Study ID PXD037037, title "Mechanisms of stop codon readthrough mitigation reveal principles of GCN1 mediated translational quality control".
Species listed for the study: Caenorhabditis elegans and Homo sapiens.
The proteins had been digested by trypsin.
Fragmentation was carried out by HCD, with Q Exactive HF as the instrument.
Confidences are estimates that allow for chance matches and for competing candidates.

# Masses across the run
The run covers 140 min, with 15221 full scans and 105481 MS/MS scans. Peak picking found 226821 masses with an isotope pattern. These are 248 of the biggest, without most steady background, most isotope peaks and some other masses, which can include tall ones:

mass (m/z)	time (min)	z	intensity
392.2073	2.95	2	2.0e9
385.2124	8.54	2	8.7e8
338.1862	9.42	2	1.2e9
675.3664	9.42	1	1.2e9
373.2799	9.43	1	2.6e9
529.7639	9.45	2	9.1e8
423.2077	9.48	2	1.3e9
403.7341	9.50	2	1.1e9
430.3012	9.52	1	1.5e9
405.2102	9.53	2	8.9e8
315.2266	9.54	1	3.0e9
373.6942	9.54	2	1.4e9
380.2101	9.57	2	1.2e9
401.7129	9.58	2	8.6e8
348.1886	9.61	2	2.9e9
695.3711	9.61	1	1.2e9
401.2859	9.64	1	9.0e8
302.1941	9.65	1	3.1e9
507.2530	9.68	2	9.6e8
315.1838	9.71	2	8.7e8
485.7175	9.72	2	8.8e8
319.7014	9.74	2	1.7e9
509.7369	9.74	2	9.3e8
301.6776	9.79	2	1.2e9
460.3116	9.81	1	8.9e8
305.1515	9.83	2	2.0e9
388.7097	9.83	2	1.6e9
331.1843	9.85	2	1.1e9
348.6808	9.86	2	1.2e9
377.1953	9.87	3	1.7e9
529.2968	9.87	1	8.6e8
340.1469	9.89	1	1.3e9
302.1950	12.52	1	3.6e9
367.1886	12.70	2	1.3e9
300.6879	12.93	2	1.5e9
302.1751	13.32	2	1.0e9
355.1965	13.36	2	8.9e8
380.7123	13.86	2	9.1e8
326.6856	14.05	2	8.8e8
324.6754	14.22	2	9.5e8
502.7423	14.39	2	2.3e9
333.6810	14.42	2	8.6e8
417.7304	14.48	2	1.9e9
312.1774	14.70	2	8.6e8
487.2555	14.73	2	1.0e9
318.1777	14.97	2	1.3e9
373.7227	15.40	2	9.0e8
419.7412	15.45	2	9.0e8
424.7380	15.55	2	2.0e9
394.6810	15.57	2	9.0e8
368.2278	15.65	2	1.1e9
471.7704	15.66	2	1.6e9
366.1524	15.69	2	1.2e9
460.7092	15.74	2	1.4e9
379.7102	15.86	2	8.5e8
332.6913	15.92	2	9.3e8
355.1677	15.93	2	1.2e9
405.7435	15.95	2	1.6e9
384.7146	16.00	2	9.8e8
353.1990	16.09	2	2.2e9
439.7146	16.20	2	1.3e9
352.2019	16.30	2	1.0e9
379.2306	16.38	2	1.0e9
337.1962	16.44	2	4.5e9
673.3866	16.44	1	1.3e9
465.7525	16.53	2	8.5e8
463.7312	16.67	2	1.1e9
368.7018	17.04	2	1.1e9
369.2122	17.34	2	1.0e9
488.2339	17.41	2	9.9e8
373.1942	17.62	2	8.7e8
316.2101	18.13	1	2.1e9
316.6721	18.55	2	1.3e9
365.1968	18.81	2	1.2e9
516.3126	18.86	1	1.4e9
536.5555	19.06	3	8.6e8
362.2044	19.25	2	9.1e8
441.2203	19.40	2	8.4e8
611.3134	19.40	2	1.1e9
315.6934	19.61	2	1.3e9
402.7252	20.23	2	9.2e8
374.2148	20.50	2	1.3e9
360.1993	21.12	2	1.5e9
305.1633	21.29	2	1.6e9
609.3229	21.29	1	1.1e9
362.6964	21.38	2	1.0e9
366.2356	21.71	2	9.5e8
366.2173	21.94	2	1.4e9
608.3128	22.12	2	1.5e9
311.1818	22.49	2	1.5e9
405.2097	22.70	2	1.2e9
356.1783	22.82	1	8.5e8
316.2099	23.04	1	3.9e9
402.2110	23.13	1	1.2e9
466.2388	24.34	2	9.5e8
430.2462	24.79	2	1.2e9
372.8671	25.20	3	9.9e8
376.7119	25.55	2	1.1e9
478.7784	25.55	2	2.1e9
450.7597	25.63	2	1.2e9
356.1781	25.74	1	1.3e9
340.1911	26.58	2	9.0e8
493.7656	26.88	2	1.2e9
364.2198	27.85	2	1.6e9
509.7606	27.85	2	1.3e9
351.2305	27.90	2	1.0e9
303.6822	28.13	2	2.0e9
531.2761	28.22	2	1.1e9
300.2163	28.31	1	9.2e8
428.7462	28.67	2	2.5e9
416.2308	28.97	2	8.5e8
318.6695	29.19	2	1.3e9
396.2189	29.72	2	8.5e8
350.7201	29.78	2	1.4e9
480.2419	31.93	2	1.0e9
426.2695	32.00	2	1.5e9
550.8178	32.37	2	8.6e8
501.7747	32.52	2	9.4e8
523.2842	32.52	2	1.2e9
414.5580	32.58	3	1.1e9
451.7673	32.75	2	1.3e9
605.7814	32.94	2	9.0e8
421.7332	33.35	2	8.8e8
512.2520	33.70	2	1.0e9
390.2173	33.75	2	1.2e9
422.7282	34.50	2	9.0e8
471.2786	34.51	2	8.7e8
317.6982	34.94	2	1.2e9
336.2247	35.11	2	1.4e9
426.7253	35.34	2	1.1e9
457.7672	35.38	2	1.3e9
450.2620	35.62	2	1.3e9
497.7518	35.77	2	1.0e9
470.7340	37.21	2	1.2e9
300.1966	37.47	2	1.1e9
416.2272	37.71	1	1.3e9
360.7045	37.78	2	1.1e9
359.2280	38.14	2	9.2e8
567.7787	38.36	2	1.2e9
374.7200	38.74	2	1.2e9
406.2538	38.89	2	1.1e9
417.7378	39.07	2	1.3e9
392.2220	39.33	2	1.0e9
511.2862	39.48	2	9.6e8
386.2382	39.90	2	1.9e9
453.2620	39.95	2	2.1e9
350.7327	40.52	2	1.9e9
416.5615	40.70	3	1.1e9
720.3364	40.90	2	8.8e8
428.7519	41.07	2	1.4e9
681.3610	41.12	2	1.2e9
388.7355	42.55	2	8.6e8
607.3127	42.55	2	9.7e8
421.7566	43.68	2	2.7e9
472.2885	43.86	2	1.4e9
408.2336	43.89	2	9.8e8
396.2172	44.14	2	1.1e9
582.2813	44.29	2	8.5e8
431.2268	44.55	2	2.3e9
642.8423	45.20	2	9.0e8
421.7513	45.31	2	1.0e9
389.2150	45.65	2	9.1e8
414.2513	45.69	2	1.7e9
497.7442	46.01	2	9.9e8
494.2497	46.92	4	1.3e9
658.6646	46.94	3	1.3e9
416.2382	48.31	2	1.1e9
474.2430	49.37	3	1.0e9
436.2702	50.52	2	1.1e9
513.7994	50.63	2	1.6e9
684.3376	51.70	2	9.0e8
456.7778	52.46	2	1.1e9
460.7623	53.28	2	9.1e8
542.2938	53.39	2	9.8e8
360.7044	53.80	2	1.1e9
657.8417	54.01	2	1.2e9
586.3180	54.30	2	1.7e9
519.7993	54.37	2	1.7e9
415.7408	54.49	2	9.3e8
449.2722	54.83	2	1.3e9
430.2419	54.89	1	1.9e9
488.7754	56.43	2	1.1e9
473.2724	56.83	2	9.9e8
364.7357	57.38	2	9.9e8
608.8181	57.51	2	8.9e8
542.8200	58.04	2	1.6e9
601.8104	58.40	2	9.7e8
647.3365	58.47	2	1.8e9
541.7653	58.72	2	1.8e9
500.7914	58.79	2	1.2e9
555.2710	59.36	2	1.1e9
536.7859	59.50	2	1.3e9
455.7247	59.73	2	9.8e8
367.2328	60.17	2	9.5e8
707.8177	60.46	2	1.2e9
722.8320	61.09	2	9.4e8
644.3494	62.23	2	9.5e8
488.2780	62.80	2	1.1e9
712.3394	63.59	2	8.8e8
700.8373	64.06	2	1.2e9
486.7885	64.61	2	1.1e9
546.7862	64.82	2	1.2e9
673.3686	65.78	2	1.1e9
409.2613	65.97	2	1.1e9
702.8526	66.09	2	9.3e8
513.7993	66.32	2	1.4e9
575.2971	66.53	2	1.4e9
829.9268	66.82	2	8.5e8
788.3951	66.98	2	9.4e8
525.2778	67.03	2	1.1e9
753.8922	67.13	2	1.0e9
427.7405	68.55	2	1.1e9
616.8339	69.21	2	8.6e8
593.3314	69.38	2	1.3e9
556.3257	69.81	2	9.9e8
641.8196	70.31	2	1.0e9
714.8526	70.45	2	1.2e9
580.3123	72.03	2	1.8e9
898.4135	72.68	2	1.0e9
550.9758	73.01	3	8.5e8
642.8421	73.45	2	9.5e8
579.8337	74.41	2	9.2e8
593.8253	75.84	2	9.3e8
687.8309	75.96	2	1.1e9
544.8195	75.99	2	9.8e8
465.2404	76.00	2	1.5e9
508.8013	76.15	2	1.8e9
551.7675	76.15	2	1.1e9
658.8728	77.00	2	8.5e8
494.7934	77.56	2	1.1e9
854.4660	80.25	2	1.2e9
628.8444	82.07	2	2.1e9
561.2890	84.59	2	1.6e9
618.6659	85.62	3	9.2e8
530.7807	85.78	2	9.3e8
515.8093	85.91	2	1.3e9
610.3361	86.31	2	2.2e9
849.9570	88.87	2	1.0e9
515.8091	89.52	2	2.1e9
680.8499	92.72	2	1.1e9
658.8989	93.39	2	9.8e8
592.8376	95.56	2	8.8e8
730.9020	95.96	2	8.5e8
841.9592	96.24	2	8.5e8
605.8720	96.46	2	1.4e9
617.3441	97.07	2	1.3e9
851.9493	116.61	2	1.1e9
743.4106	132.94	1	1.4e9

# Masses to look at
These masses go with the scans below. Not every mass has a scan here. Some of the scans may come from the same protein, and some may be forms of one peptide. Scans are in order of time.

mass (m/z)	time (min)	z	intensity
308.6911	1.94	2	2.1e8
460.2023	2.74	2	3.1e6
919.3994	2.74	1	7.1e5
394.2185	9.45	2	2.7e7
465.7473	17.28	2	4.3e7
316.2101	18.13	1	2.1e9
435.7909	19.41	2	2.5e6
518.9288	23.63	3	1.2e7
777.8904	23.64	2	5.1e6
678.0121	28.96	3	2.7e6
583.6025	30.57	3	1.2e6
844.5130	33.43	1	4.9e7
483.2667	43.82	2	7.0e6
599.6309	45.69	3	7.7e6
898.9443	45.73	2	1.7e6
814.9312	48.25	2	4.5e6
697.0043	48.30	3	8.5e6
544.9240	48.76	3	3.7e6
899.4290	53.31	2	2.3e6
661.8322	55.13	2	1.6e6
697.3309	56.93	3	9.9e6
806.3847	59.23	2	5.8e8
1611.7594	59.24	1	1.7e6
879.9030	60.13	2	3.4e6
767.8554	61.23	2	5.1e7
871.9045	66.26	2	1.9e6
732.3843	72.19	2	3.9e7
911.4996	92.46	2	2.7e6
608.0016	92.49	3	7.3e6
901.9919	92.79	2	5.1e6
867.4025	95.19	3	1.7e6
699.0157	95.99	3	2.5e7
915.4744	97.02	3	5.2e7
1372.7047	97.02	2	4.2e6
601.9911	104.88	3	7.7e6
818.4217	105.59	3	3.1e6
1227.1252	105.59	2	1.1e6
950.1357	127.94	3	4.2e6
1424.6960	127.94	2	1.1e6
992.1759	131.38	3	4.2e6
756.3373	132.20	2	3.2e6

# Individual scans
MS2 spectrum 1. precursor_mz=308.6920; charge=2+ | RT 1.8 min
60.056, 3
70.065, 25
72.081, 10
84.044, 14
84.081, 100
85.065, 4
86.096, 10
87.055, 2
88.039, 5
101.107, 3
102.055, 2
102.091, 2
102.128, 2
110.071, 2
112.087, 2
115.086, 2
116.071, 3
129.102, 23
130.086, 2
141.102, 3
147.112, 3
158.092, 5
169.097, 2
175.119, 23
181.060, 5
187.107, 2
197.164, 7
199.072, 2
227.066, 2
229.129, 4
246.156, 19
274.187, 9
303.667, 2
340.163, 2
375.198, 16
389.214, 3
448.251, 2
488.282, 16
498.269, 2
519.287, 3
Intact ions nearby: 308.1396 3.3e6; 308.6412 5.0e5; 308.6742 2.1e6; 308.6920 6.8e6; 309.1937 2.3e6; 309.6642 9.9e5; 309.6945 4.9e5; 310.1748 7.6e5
Marked peaks:
  84.081 imm K-NH3
  129.102 y1-H2O
  488.282 y6
  86.096 imm L/I
  147.112 y1
  101.107 a1
  130.086 y1-NH3
  169.097 b2-NH3
  187.107 y2-NH3
Peptide: KGGLGGK
Estimated confidence: likely

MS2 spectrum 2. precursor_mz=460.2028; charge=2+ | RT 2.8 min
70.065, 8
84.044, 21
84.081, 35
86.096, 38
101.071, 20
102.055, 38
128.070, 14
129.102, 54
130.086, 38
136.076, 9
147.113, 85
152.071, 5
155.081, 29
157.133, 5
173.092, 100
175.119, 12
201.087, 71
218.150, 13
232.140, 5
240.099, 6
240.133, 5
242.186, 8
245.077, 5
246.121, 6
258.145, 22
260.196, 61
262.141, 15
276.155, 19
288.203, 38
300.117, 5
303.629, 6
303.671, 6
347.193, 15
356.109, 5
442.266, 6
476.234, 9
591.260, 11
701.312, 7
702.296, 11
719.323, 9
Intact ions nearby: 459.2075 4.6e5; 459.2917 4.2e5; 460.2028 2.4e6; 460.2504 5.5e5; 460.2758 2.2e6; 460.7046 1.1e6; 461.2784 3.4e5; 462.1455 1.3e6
Marked peaks:
  173.092 a2
  147.113 y1
  201.087 b2
  129.102 y1-H2O
  130.086 y1-NH3
  102.055 imm E
  84.081 imm K-NH3
  258.145 y2-H2O
  84.044 imm E-H2O
  101.071 imm Q
  276.155 y2
  347.193 y3
  591.260 y5
  702.296 y6-NH3
  476.234 y4
  719.323 y6
  701.312 y6-H2O
  245.077 internal DE
Peptide: AEQDEAEK
Estimated confidence: confident

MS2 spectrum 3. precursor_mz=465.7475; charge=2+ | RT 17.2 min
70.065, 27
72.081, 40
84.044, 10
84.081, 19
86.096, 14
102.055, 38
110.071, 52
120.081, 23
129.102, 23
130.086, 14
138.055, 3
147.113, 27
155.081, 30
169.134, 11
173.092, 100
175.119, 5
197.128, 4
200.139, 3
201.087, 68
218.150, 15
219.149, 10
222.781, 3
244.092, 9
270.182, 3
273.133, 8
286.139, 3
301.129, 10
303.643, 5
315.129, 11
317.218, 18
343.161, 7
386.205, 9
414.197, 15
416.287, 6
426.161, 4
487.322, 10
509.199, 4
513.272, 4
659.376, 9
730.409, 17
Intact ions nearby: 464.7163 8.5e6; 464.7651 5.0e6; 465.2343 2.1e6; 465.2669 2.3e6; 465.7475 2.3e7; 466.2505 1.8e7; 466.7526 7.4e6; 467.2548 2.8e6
Marked peaks:
  173.092 a2
  201.087 b2
  72.081 imm V
  102.055 imm E
  147.113 y1
  129.102 y1-H2O
  84.081 imm K-NH3
  317.218 y3
  730.409 y8
  218.150 y2
  130.086 y1-NH3
  315.129 internal AGDA
  487.322 y5
  84.044 imm E-H2O
  659.376 y7
  244.092 internal AGD
  343.161 internal GDAV
  416.287 y4
  426.161 b5-H2O
  270.182 internal AVV
  286.139 internal DAV
  200.139 y2-H2O
Peptide: AEAGDAVVAK
Estimated confidence: confident

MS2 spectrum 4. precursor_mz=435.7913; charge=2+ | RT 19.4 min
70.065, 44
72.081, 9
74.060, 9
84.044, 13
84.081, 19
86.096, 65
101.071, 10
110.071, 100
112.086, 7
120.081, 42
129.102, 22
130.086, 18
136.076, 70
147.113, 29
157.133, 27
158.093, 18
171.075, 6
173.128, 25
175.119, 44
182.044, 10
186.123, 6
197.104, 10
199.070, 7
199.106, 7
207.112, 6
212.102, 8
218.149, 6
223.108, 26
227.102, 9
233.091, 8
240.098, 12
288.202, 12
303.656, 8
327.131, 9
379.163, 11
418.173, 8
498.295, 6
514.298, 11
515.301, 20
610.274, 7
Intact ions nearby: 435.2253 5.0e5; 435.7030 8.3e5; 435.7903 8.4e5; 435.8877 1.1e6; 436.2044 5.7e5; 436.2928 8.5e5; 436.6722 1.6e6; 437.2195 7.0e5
Marked peaks:
  86.096 imm L/I
  147.113 y1
  129.102 y1-H2O
  84.081 imm K-NH3
  130.086 y1-NH3
  498.295 b5
Peptide: KAAINILK
Estimated confidence: unlikely

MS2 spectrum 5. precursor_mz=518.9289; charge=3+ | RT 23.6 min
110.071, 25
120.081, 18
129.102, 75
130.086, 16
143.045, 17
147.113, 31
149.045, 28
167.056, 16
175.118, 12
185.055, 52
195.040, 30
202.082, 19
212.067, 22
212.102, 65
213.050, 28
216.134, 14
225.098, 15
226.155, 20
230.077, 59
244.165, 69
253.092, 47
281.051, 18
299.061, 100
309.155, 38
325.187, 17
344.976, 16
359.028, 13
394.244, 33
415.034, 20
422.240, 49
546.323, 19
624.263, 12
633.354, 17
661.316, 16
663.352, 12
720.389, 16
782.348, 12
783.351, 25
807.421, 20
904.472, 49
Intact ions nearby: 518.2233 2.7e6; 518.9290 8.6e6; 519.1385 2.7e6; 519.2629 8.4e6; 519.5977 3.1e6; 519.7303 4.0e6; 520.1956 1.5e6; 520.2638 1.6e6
Marked peaks:
  230.077 b2
  904.472 y9
  422.240 internal PPNI
  309.155 internal NPP
  213.050 b2-NH3
  212.067 b2-H2O
  807.421 y8
  202.082 a2
  546.323 y5
  325.187 internal PNI
  633.354 y6
  661.316 b13++
  720.389 y7
  216.134 y2-H2O
  663.352 y13++
Peptide: DNPPNIPSSSSKPKS
Estimated confidence: confident

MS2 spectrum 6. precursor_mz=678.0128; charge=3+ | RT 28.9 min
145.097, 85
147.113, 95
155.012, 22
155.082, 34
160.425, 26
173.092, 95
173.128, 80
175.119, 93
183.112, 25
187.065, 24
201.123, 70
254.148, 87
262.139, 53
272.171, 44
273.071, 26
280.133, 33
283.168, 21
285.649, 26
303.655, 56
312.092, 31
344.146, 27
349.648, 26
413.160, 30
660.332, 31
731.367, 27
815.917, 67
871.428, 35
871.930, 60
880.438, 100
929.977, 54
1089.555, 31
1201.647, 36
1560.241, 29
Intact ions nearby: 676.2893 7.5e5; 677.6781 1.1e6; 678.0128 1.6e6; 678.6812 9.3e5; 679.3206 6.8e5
Marked peaks: -
Peptide: no peptide assigned

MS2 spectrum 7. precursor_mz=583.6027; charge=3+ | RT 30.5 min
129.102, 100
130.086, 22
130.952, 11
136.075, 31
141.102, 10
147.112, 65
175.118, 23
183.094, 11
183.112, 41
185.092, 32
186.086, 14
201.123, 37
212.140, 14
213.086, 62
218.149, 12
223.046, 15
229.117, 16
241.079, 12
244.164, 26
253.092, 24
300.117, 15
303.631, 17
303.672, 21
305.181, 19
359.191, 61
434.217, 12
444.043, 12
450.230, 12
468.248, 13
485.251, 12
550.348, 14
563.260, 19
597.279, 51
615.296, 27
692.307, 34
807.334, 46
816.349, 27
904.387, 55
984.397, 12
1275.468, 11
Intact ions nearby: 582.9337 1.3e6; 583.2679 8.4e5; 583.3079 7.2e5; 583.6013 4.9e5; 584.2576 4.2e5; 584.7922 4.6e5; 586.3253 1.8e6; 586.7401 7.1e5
Marked peaks: -
Peptide: unknown

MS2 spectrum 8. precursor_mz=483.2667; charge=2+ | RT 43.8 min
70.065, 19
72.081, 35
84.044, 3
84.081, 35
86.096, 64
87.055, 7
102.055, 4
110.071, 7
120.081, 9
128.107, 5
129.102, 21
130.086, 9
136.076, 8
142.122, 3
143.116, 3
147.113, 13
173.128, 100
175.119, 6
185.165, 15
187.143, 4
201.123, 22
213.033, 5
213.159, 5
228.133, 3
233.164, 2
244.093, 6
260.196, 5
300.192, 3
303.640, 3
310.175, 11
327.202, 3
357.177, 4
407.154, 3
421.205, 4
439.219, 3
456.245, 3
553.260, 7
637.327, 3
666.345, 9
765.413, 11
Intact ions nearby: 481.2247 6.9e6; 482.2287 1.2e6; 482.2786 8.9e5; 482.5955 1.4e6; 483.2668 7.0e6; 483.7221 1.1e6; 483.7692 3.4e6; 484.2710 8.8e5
Marked peaks:
  173.128 a2
  86.096 imm L/I
  72.081 imm V
  84.081 imm K-NH3
  201.123 b2
  129.102 y1-H2O
  185.165 internal IV-CO
  147.113 y1
  310.175 y2
  765.413 y6
  130.086 y1-NH3
  666.345 y5
  136.076 imm Y
  553.260 y4
  87.055 imm N
  244.093 internal NE
  213.159 internal IV
  357.177 internal LNE
  102.055 imm E
  421.205 y3-H2O
  456.245 internal VLNE
  228.133 internal LN
  327.202 internal VLN
  439.219 y3
  407.154 internal NEY
  84.044 imm E-H2O
  300.192 b3
Peptide: SIVLNEYK
Estimated confidence: confident

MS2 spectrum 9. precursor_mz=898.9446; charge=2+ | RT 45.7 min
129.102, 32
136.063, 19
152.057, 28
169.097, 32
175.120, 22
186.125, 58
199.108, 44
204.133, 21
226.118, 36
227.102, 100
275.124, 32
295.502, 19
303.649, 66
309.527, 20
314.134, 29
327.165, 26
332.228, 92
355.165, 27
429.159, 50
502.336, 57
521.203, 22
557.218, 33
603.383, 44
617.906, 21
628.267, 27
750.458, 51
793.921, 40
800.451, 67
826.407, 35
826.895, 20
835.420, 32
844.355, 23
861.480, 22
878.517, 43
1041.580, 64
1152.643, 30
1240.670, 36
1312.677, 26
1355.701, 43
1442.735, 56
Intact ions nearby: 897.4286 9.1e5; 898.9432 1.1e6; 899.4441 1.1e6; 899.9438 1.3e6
Marked peaks:
  227.102 internal PE
  332.228 y2
  1041.580 y8
  186.125 y1-H2O
  502.336 y4
  1442.735 y12
  750.458 y6
  199.108 internal PE-CO
  603.383 y5
  1355.701 y11
  878.517 y7
  1240.670 y10
  226.118 b3
  826.407 y14-NH3++
  557.218 b6
  314.134 internal PES
  355.165 b4
  628.267 b7
  327.165 a4
  861.480 y7-NH3
  204.133 y1
Peptide: AGPESDAQYQFTGIKK(cam)
Estimated confidence: possible
Other possibilities: AGPESDAQYQFTGIK(cam)K - unlikely

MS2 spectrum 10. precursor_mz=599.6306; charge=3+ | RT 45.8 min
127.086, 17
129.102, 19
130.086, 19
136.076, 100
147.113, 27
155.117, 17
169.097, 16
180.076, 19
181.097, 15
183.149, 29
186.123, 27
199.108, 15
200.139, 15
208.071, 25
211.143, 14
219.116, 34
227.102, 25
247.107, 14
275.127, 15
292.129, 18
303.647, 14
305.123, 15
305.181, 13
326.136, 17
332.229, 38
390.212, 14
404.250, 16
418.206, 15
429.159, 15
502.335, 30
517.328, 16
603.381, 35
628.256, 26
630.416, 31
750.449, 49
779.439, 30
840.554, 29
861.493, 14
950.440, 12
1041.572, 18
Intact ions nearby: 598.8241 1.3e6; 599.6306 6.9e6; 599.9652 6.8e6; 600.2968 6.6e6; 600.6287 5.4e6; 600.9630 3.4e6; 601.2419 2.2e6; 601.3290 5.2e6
Marked peaks:
  136.076 imm Y
  750.449 y6
  332.229 y2
  603.381 y5
  502.335 y4
  147.113 y1
  628.256 b7
  130.086 y1-NH3
  129.102 y1-H2O
  1041.572 y8
  429.159 internal PESD
Peptide: AGPESDAQYQFTGIK(cam)K
Estimated confidence: possible

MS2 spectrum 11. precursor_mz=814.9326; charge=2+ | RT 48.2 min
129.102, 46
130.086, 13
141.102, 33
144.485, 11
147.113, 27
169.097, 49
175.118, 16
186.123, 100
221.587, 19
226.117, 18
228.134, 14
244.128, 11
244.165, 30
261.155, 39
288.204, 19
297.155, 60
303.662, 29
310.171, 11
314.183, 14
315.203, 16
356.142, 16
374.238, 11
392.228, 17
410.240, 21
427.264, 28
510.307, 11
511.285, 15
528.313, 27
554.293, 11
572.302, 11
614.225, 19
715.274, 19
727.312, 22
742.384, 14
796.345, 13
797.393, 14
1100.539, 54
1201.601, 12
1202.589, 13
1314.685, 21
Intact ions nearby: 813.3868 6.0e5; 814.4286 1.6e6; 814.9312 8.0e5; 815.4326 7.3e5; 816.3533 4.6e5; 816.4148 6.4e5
Marked peaks:
  186.123 b2
  169.097 b2-NH3
  129.102 y1-H2O
  261.155 y3
  528.313 y6
  147.113 y1
  226.117 b3-NH3
  511.285 y6-NH3
  228.134 internal GGL
  130.086 y1-NH3
  244.128 y3-NH3
  374.238 y4
Peptide: KGGLGGKM(ox)NSGPPGLGGK via the M+1 peak
Estimated confidence: probable

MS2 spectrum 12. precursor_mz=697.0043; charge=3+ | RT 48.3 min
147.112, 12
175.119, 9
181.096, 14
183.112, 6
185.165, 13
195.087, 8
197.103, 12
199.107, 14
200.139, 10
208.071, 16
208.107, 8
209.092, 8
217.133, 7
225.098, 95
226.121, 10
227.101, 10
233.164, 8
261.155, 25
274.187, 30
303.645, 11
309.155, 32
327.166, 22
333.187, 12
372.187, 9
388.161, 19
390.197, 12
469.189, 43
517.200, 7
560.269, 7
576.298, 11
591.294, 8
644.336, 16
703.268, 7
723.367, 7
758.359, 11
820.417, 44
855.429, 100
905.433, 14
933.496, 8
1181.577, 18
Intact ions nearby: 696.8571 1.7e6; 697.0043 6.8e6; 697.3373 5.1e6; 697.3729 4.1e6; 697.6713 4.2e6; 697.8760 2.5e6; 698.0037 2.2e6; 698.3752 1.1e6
Marked peaks:
  225.098 b2
  820.417 y7
  261.155 y2
  388.161 b3
  390.197 y3
  197.103 a2
  147.112 y1
  576.298 y5
  372.187 y3-H2O
  933.496 y8
  517.200 b4
  560.269 internal PFSVE
  703.268 b6
  723.367 y6
Peptide: SHYEEGPGK(cam)NLPFSVENK
Estimated confidence: likely

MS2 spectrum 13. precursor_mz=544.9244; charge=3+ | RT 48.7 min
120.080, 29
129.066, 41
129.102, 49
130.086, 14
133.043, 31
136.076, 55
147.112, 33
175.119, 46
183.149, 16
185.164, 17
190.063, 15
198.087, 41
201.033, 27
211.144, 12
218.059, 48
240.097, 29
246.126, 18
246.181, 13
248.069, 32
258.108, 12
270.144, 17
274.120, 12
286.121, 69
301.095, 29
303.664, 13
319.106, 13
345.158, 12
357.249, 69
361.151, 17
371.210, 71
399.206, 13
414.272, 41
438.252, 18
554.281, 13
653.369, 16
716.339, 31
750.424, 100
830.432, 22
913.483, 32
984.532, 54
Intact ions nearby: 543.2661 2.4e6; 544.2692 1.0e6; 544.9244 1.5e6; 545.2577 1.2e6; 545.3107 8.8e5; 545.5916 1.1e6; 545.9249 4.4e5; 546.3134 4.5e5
Marked peaks:
  750.424 y6
  136.076 imm Y
  984.532 y8
  218.059 b2
  175.119 y1
  913.483 y7
  133.043 imm C(cam)
  301.095 internal C(cam)AS-H2O
  361.151 internal SC(cam)I
  653.369 y5
  190.063 a2
  319.106 internal C(cam)AS
  345.158 internal C(cam)IA
Peptide: GC(cam)ASC(cam)IAYPHEVIR
Estimated confidence: probable

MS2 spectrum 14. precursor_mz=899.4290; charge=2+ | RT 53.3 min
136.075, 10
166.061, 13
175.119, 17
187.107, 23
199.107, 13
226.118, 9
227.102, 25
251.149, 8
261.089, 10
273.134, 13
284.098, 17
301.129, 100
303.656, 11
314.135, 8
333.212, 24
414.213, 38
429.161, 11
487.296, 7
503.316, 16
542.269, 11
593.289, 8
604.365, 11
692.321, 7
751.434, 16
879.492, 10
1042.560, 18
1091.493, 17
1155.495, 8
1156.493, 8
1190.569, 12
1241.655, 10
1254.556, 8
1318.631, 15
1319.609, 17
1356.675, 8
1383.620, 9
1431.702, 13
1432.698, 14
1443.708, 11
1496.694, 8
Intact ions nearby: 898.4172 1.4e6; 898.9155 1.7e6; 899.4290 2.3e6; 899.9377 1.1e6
Marked peaks:
  333.212 y2
  1042.560 y8
  751.434 y6
  503.316 y4
  429.161 internal PESD
  1443.708 y12
  604.365 y5
  136.075 imm Y
  879.492 y7
  1241.655 y10
  226.118 b3
  1356.675 y11
  314.135 internal PES
Peptide: AGPESDAQYQFTGIK(cm)K
Estimated confidence: possible
Other possibilities: AGPESDAQYQFTGIKK(cm) - unlikely

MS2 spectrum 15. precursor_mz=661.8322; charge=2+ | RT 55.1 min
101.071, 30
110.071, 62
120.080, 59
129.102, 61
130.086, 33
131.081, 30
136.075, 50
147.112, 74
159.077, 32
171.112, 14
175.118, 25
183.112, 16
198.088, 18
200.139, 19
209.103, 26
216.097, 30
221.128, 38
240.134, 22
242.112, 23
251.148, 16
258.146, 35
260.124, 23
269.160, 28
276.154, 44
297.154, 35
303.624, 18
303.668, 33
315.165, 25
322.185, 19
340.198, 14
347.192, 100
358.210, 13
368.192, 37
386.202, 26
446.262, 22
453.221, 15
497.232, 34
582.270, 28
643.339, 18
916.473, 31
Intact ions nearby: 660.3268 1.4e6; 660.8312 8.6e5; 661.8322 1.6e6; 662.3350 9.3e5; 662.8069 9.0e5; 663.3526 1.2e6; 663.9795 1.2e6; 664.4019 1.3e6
Marked peaks:
  147.112 y1
  129.102 y1-H2O
  120.080 imm F
  130.086 y1-NH3
  159.077 b2
  916.473 y8
  101.071 imm Q
  131.081 a2
  242.112 b3-H2O
  260.124 b3
Peptide: SATFNEDVQALK
Estimated confidence: likely

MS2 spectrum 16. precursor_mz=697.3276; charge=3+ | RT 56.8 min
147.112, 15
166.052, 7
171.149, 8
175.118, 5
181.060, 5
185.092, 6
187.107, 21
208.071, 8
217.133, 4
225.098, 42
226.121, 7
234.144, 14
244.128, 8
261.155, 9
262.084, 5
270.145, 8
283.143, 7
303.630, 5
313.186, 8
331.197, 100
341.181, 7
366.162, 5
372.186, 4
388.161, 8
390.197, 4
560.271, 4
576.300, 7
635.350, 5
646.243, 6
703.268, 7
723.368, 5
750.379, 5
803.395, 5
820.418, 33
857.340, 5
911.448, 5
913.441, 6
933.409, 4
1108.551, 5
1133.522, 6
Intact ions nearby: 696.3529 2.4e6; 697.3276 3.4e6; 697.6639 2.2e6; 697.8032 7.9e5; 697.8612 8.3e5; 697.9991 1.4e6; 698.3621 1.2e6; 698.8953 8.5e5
Marked peaks:
  225.098 b2
  820.418 y7
  147.112 y1
  261.155 y2
  388.161 b3
  244.128 y2-NH3
  576.300 y5
  341.181 internal PGK(cm)
  703.268 b6
  646.243 b5
  723.368 y6
  857.340 b8
  803.395 y7-NH3
  390.197 y3
  372.186 y3-H2O
  560.271 internal PFSVE
Peptide: SHYEEGPGK(cm)NLPFSVENK
Estimated confidence: likely

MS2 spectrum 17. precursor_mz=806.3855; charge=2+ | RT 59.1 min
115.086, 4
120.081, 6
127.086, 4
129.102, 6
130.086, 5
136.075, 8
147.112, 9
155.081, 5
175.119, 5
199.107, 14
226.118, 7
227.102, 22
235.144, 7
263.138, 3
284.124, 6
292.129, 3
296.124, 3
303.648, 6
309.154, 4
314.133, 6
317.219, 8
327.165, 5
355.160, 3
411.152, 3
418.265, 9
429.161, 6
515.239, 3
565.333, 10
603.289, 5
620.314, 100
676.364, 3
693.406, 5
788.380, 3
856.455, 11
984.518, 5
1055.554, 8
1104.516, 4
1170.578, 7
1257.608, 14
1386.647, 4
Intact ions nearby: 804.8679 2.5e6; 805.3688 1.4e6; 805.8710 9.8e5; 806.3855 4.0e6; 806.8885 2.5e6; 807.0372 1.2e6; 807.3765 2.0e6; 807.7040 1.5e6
Marked peaks:
  227.102 internal PE
  1257.608 y11
  199.107 internal PE-CO
  856.455 y7
  565.333 y5
  147.112 y1
  418.265 y4
  136.075 imm Y
  317.219 y3
  1055.554 y9
  1170.578 y10
  226.118 b3
  429.161 internal PESD
  314.133 internal PES
  129.102 y1-H2O
  120.081 imm F
  284.124 internal GPE
  984.518 y8
  155.081 internal GP
  327.165 a4
  130.086 y1-NH3
  127.086 internal GP-CO
  1386.647 y12
  355.160 b4
  296.124 internal PES-H2O
  292.129 internal QY
  676.364 y6-NH3
Peptide: AGPESDAQYQFTGIK
Estimated confidence: confident

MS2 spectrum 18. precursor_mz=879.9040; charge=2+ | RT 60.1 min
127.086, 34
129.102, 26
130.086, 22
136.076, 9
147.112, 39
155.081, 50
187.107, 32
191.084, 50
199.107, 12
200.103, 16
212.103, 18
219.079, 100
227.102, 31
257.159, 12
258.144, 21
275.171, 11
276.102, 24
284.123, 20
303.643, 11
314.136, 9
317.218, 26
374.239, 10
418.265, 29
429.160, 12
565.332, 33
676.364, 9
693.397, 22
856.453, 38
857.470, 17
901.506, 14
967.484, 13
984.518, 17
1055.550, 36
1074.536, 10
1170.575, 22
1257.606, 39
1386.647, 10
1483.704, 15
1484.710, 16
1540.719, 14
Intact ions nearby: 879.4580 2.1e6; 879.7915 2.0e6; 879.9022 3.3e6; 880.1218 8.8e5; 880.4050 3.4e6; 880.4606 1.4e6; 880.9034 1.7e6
Compared with scan 17, the neutral mass is about 147.04 Da heavier. Shared peaks include that scan's y4, y5, y7, y8, y9, y10, y11 and y12.
Marked peaks:
  219.079 b2
  191.084 a2
  155.081 b2-CH4SO
  147.112 y1
  1257.606 y11
  856.453 y7
  1055.550 y9
  565.332 y5
  227.102 internal PE
  418.265 y4
  129.102 y1-H2O
  317.218 y3
  276.102 b3
  1170.575 y10
  693.397 y6
  130.086 y1-NH3
  284.123 internal GPE
  212.103 b3-CH4SO
  984.518 y8
  200.103 internal AQ
  1484.710 y13 isotope
  1483.704 y13
  1540.719 y14
  967.484 y8-NH3
  199.107 internal PE-CO
  429.160 internal PESD
  1386.647 y12
  314.136 internal PES
  136.076 imm Y
  676.364 y6-NH3
Peptide: M(ox)AGPESDAQYQFTGIK
Estimated confidence: confident

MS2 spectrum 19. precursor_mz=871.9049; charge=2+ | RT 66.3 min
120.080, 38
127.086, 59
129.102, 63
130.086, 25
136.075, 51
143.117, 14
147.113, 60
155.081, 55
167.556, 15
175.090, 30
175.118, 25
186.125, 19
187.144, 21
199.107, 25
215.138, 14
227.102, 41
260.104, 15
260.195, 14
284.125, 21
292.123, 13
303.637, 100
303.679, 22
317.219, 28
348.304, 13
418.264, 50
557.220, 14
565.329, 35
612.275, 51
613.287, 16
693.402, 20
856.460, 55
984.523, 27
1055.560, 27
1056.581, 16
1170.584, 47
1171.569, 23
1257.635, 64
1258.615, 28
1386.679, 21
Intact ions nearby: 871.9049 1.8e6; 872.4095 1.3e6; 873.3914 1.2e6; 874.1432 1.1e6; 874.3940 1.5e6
Compared with scan 18, this peptide measures about 16.00 Da lighter. Shared peaks include that scan's y3, y4, y5, y6, y7, y8, y9 and y10. Moved by the same mass: scan 18's b3 to 260.104.
Marked peaks:
  1257.635 y11
  129.102 y1-H2O
  147.113 y1
  127.086 internal GP-CO
  155.081 internal GP
  856.460 y7
  136.075 imm Y
  418.264 y4
  1170.584 y10
  227.102 internal PE
  120.080 imm F
  565.329 y5
  175.090 a2
  317.219 y3
  984.523 y8
  1055.560 y9
  199.107 internal PE-CO
  130.086 y1-NH3
  1386.679 y12
  284.125 internal GPE
  693.402 y6
  260.104 b3
  260.195 y2
Peptide: MAGPESDAQYQFTGIK
Estimated confidence: confident

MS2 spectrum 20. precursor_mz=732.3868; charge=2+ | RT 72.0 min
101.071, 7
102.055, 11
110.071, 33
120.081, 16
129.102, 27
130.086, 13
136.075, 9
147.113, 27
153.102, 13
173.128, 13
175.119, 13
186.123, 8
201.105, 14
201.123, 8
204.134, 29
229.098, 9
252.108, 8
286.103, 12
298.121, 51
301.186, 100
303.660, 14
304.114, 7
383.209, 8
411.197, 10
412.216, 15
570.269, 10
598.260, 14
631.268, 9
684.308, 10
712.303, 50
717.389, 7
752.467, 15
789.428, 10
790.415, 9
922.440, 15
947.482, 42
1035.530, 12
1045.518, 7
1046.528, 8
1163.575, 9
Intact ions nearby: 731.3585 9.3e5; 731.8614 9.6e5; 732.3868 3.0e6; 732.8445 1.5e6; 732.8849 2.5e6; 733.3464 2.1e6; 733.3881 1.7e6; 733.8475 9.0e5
Marked peaks:
  301.186 y3
  712.303 b6
  110.071 imm H
  204.134 y2
  147.113 y1
  129.102 y1-H2O
  120.081 imm F
  752.467 y7
  412.216 y4-NH3
  922.440 b8
  598.260 b5
  130.086 y1-NH3
  1035.530 b9
  570.269 a5
  684.308 a6
  1163.575 b10
  252.108 internal HN
  186.123 y2-H2O
  101.071 imm Q
Peptide: (pyro)-QTFTHNPLLQPGK
Estimated confidence: confident

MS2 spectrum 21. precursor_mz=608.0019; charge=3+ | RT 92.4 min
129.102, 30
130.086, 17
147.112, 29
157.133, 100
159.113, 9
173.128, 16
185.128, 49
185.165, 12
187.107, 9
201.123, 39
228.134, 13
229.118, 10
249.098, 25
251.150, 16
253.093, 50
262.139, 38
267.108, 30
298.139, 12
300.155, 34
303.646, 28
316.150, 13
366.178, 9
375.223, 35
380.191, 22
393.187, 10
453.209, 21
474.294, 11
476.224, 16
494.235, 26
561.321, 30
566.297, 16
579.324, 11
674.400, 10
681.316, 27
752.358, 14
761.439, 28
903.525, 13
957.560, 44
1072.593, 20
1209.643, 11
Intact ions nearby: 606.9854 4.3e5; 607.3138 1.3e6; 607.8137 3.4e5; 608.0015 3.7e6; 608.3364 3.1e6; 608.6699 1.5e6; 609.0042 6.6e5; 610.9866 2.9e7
Marked peaks:
  157.133 a2
  253.093 internal HD
  185.128 b2
  957.560 y9
  201.123 internal IS
  262.139 y2
  375.223 y3
  300.155 b3
  561.321 y5
  129.102 y1-H2O
  147.112 y1
  761.439 y7
  453.209 internal SLHD
  1072.593 y10
  130.086 y1-NH3
  251.150 internal LH
  173.128 internal IS-CO
  316.150 internal DIS
  298.139 internal DIS-H2O
  1209.643 y11
  474.294 y4
  674.400 y6
  229.118 internal DI
  159.113 internal VS-CO
  187.107 internal VS
  366.178 internal LHD
Peptide: LADISLHDPVSISVLDK
Estimated confidence: confident

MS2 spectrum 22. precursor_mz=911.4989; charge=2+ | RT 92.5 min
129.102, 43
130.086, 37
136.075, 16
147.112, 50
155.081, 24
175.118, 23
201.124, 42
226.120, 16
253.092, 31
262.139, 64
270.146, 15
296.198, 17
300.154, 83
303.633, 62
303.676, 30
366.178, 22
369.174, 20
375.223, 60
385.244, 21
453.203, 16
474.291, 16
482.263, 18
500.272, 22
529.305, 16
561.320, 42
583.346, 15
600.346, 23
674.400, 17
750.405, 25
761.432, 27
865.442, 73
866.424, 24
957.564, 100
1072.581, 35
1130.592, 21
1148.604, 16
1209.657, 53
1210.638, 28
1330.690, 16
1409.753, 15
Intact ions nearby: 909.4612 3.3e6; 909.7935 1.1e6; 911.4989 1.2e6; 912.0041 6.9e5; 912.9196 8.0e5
The same neutral mass as scan 21, in a different charge state and at about the same time. Recurring here: that scan's y3, y4, y5, y6, y7, y9, y10 and y11.
Marked peaks:
  957.564 y9
  300.154 b3
  865.442 b8
  262.139 y2
  375.223 y3
  1209.657 y11
  147.112 y1
  129.102 y1-H2O
  201.124 internal IS
  561.320 y5
  130.086 y1-NH3
  1072.581 y10
  253.092 internal HD
  761.432 y7
  750.405 b7
  366.178 internal LHD
  500.272 b5
  1130.592 b11-H2O
  482.263 b5-H2O
  674.400 y6
  1148.604 b11
  1330.690 b13-H2O
  474.291 y4
  583.346 internal PVSISV
  1409.753 y13
Peptide: LADISLHDPVSISVLDK
Estimated confidence: confident

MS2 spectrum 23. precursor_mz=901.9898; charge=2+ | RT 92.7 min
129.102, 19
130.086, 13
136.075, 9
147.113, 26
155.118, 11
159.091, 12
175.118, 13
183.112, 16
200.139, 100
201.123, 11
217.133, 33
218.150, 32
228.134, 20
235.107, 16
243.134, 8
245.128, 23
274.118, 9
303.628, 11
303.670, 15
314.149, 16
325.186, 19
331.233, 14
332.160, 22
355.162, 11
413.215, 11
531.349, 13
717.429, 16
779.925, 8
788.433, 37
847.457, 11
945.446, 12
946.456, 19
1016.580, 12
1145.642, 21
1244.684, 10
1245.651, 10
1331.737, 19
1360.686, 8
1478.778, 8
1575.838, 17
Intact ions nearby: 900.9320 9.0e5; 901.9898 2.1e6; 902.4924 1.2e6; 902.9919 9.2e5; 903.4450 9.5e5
Marked peaks:
  200.139 a2
  788.433 y13++
  217.133 internal PF-CO
  218.150 y2
  147.113 y1
  245.128 internal PF
  332.160 internal PFS
  1145.642 y9
  228.134 b2
  1331.737 y11
  129.102 y1-H2O
  325.186 b3
  1575.838 y13
  717.429 y6
  235.107 internal FS
  314.149 internal PFS-H2O
  331.233 y3
  130.086 y1-NH3
  531.349 y5
  1016.580 y8
  159.091 imm W
  201.123 y2-NH3
  1244.684 y10
  274.118 internal WS
  779.925 y13-NH3++
  1478.778 y12
Peptide: NLPFSVENK(cam)WSLLAK
Estimated confidence: likely

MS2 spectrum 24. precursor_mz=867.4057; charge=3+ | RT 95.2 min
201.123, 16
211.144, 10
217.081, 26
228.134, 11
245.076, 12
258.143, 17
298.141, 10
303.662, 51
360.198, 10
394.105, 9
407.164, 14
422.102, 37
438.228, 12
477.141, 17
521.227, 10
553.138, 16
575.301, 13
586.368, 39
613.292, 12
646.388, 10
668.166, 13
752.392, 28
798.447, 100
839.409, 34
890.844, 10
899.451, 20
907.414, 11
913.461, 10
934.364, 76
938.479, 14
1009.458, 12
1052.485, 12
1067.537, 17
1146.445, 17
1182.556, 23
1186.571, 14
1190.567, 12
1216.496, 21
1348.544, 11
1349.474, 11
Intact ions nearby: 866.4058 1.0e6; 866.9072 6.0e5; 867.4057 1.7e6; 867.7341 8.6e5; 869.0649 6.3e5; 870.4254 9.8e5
Marked peaks: -
Peptide: unidentified

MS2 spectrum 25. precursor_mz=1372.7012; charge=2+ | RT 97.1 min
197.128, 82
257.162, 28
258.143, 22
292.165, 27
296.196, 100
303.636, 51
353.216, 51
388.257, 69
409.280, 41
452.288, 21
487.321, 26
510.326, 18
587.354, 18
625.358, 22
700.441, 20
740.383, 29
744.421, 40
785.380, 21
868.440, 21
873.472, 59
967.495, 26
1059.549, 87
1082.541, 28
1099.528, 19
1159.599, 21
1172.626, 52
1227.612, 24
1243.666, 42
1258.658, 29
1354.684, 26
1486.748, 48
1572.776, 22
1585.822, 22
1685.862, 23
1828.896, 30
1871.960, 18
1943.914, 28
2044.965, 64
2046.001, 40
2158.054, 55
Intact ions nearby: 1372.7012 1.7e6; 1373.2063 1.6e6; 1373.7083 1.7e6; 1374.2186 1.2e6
Marked peaks:
  296.196 internal PVV
  1059.549 y8
  197.128 internal PV
  388.257 y3
  2044.965 y17
  873.472 y7
  2158.054 y18
  1172.626 y9
  1486.748 y12
  1243.666 y10
  409.280 internal PVVL
  744.421 y6
  1828.896 y15
  1258.658 b11
  1943.914 y16
  292.165 b2
  1354.684 y11-NH3
  487.321 y4
  1685.862 b15
  1585.822 y13
  1572.776 b14
  258.143 y2-NH3
  1159.599 b10
  700.441 b6
  1871.960 b16
  510.326 internal PVVLT
  587.354 b5
Peptide: YKPVVLTDDQVDQALWEEQVLQK
Estimated confidence: confident

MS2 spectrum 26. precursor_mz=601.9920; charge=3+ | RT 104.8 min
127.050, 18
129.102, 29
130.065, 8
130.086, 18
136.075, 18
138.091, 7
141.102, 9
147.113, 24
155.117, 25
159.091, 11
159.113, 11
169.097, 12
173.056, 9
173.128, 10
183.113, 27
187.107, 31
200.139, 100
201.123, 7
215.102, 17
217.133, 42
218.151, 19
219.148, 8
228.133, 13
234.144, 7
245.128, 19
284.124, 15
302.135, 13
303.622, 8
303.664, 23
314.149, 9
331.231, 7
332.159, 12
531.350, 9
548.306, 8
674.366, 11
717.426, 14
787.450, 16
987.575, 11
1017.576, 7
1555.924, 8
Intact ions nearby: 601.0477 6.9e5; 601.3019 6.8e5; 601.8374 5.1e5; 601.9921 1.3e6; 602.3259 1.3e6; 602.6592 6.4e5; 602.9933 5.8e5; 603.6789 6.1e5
Marked peaks:
  200.139 a2
  129.102 y1-H2O
  147.113 y1
  218.151 y2
  130.086 y1-NH3
  717.426 y6
  228.133 b2
  332.159 internal PFS
  159.091 imm W
  314.149 internal PFS-H2O
  531.350 y5
  201.123 y2-NH3
  1017.576 y8
  331.231 y3
Peptide: NLPFSVENK(cm)WSLLAK
Estimated confidence: likely

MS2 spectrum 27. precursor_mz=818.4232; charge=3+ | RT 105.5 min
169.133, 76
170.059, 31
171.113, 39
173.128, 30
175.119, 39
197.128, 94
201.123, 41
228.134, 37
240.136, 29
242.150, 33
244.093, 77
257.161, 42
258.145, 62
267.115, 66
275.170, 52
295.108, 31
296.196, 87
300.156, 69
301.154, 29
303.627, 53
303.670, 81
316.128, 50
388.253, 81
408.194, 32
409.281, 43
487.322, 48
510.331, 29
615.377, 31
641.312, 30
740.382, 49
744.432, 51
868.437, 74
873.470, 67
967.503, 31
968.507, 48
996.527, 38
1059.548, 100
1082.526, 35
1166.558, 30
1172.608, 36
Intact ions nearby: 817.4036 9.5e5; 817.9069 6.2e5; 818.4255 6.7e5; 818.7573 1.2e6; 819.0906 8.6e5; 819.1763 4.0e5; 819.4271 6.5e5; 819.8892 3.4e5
Compared with scan 25, this peptide measures about 291.14 Da lighter. Shared peaks include scan 25's y3, y4, y6, y7, y8 and y9. Shifted by that mass: scan 25's b11 to 967.503 (b9 here).
Marked peaks:
  1059.548 y8
  197.128 b2
  296.196 b3
  388.253 y3
  244.093 internal DQ
  169.133 a2
  868.437 b8
  873.470 y7
  258.145 y2-NH3
  275.170 y2
  744.432 y6
  316.128 internal WE
  740.382 b7
  487.322 y4
  409.281 b4
  257.161 y2-H2O
  228.134 internal QV
  1172.608 y9
  1082.526 b10
  242.150 internal LQ
  967.503 b9
  615.377 y5
  510.331 b5
Peptide: PVVLTDDQVDQALWEEQVLQK
Estimated confidence: confident

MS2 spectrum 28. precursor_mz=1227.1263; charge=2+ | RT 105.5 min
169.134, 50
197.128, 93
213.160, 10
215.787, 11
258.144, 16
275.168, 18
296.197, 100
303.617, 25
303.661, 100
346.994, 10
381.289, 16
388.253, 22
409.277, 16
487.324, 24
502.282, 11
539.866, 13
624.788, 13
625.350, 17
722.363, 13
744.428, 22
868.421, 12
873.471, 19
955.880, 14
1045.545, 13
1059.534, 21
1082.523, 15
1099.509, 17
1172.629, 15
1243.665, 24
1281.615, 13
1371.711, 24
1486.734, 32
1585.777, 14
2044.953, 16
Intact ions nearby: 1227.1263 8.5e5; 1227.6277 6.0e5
Same neutral mass as scan 27, at another charge and at about the same time. Shared peaks include scan 27's b10, y2, y3, y4, y6, y7, y8 and y9.
Marked peaks:
  296.197 b3
  197.128 b2
  169.134 a2
  1486.734 y12
  487.324 y4
  1243.665 y10
  1371.711 y11
  744.428 y6
  388.253 y3
  1059.534 y8
  873.471 y7
  275.168 y2
  625.350 b6
  258.144 y2-NH3
  2044.953 y17
  409.277 b4
  1082.523 b10
  1172.629 y9
  1281.615 b12
  722.363 b7-H2O
  868.421 b8
Peptide: PVVLTDDQVDQALWEEQVLQK
Estimated confidence: confident

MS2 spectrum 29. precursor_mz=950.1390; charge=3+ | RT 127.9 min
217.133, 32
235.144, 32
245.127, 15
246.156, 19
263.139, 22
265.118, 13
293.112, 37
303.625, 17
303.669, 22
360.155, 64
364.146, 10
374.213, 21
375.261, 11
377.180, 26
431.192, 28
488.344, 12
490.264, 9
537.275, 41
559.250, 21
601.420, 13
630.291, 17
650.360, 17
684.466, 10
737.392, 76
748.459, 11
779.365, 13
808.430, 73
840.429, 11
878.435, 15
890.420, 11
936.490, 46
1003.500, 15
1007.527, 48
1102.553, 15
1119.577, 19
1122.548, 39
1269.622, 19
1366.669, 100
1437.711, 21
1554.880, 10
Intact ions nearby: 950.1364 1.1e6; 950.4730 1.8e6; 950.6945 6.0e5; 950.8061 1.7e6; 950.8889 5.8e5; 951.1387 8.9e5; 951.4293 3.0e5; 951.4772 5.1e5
Marked peaks:
  1366.669 y12
  737.392 y6
  808.430 y7
  360.155 b3-NH3
  1007.527 y9
  936.490 y8
  537.275 y4
  1122.548 y10
  293.112 internal YE
  235.144 a2
  431.192 internal APFD
  377.180 b3
  263.139 b2
  559.250 internal PFDAQ
  374.213 y3
  1437.711 y13
  246.156 y2
  1119.577 b10
  1269.622 y11
  650.360 y5
  630.291 internal PFDAQA
  1102.553 b10-NH3
  245.127 b2-H2O
  1003.500 b9-NH3
  265.118 internal YE-CO
  364.146 internal YEA
  490.264 b4
Peptide: YVNLGLC(cam)SLVYEAPFDAQASLYQAR
Estimated confidence: confident

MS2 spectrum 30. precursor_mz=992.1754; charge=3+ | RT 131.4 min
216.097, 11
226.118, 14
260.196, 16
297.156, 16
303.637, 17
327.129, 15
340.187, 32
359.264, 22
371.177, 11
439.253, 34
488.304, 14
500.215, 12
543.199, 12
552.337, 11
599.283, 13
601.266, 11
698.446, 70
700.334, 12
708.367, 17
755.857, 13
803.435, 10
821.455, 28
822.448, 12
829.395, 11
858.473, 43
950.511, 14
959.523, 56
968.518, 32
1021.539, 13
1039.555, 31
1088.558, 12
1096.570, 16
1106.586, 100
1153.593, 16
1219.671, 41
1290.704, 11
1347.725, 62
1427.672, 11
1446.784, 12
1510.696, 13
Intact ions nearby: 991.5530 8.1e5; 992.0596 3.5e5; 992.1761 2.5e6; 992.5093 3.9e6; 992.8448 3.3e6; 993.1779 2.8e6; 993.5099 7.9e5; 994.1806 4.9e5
Marked peaks:
  1106.586 y9
  698.446 y6
  1347.725 y12
  959.523 y8
  858.473 y7
  1219.671 y10
  439.253 internal PLEV
  968.518 b8
  340.187 internal PLE
  1039.555 b9
  821.455 b7
  359.264 y3
  708.367 b6
  1153.593 b11
  260.196 y2
  1096.570 b10
  327.129 b3-H2O
  488.304 y4
  950.511 b8-H2O
  755.857 b15-H2O++
  1510.696 b15-H2O
  1021.539 b9-H2O
  1446.784 y13
  500.215 internal C(cam)PLE
  822.448 y16-H2O++
  1290.704 y11
  1427.672 b14
  216.097 a2
  552.337 internal PLEVI
  371.177 internal C(cam)PL
  803.435 b7-H2O
Peptide: ENTLLHLFAGGC(cam)GGTVGAIFTC(cam)PLEVIK
Estimated confidence: confident

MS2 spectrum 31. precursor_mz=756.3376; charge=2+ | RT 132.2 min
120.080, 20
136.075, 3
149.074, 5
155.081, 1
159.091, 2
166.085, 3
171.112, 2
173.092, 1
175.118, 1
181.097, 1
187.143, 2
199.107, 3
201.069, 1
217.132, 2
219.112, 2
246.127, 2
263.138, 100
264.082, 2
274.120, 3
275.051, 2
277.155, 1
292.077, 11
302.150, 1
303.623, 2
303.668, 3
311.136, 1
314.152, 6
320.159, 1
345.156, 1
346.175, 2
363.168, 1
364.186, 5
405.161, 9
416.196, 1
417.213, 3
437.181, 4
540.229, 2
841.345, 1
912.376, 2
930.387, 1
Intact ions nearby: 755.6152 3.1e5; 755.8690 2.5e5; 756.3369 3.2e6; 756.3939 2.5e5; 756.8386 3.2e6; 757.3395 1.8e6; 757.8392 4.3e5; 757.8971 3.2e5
Marked peaks:
  263.138 y2
  120.080 imm F
  292.077 b2
  405.161 b3
  364.186 y3
  437.181 internal C(cam)LY
  166.085 y1
  417.213 y4-H2O
  274.120 internal C(cam)L
  136.075 imm Y
  199.107 internal TP
  219.112 internal AF
  346.175 y3-H2O
  246.127 internal C(cam)L-CO
  171.112 internal TP-CO
  264.082 a2
  912.376 b8-H2O
  320.159 internal FAT
  173.092 internal AT
  181.097 internal TP-H2O
  302.150 internal FAT-H2O
  311.136 internal YF
  155.081 internal AT-H2O
  277.155 internal LY
  363.168 internal FGSA
  930.387 b8
Peptide: MC(cam)LYFGSAFATPF
Estimated confidence: confident

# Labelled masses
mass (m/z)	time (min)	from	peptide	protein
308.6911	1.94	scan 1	KGGLGGK (uncertain)	RRS1, if the peptide is right
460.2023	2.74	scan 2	AEQDEAEK	RRS1
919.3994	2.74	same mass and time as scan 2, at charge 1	AEQDEAEK	RRS1
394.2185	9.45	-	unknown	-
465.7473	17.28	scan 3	AEAGDAVVAK	TIMM29
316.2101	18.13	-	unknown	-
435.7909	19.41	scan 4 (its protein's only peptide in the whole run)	KAAINILK (only a guess)	Glycosyltransferase (Q965Z8), if the peptide is right (rests on one peptide)
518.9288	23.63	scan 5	DNPPNIPSSSSKPKS	OXA1L
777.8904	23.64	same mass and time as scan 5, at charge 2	DNPPNIPSSSSKPKS	OXA1L
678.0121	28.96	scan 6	unknown	-
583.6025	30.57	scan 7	unknown	-
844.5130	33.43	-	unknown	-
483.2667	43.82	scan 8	SIVLNEYK	PNPT1
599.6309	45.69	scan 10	AGPESDAQYQFTGIK(cam)K (only a guess)	ATP5MK, if the peptide is right
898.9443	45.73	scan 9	AGPESDAQYQFTGIKK(cam) (only a guess)	ATP5MK, if the peptide is right
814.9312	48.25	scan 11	KGGLGGKM(ox)NSGPPGLGGK via the M+1 peak	RRS1
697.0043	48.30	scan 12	SHYEEGPGK(cam)NLPFSVENK (uncertain)	COX7C, if the peptide is right
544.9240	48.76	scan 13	GC(cam)ASC(cam)IAYPHEVIR	SLC25A33
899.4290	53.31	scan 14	AGPESDAQYQFTGIK(cm)K (uncertain)	ATP5MK, if the peptide is right
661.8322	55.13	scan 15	SATFNEDVQALK (uncertain)	DDX56, if the peptide is right
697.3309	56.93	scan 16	SHYEEGPGK(cm)NLPFSVENK (uncertain)	COX7C, if the peptide is right
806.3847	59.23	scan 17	AGPESDAQYQFTGIK	ATP5MK
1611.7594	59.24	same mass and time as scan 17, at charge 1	AGPESDAQYQFTGIK	ATP5MK
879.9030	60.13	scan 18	M(ox)AGPESDAQYQFTGIK	ATP5MK
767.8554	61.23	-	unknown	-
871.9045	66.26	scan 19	MAGPESDAQYQFTGIK	ATP5MK
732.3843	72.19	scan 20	(pyro)-QTFTHNPLLQPGK	OXA1L
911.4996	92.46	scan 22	LADISLHDPVSISVLDK	DDX31
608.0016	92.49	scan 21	LADISLHDPVSISVLDK	DDX31
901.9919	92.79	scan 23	NLPFSVENK(cam)WSLLAK (uncertain)	COX7C, if the peptide is right
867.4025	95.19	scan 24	unknown	-
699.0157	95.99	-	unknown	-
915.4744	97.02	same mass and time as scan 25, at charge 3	YKPVVLTDDQVDQALWEEQVLQK	TIMM29
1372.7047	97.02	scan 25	YKPVVLTDDQVDQALWEEQVLQK	TIMM29
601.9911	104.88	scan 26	NLPFSVENK(cm)WSLLAK (uncertain)	COX7C, if the peptide is right
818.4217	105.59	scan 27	PVVLTDDQVDQALWEEQVLQK	TIMM29
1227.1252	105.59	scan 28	PVVLTDDQVDQALWEEQVLQK	TIMM29
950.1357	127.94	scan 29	YVNLGLC(cam)SLVYEAPFDAQASLYQAR	TIMM29
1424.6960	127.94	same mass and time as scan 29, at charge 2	YVNLGLC(cam)SLVYEAPFDAQASLYQAR	TIMM29
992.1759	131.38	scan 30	ENTLLHLFAGGC(cam)GGTVGAIFTC(cam)PLEVIK	SLC25A33
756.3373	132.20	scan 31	MC(cam)LYFGSAFATPF	COX7C

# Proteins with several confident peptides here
- Scans 2 and 11: 2 peptides of Ribosome biogenesis regulatory protein homolog (RRS1, Q15050, Homo sapiens). These scans cover residues 13-20 and 335-352 of its 365 residues. Scan 1 may belong here too.
- Scans 3, 25, 27, 28 and 29: 4 peptides of Mitochondrial import inner membrane translocase subunit Tim29 (TIMM29, Q9BSF4, Homo sapiens). These scans cover residues 15-24, 124-148 and 217-239 of its 260 residues.
- Scans 5 and 20: 2 peptides of Mitochondrial inner membrane protein OXA1L (OXA1L, Q15070, Homo sapiens). These scans cover residues 399-426 of its 435 residues.
- Scans 13 and 30: 2 peptides of Solute carrier family 25 member 33 (SLC25A33, Q9BSK2, Homo sapiens). These scans cover residues 9-36 and 245-258 of its 321 residues.
- Scans 17, 18 and 19: 2 peptides of ATP synthase F(0) complex subunit k, mitochondrial (ATP5MK, Q96IX5, Homo sapiens). These scans cover residues 1-16 of its 58 residues. Scans 9, 10 and 14 may belong here too.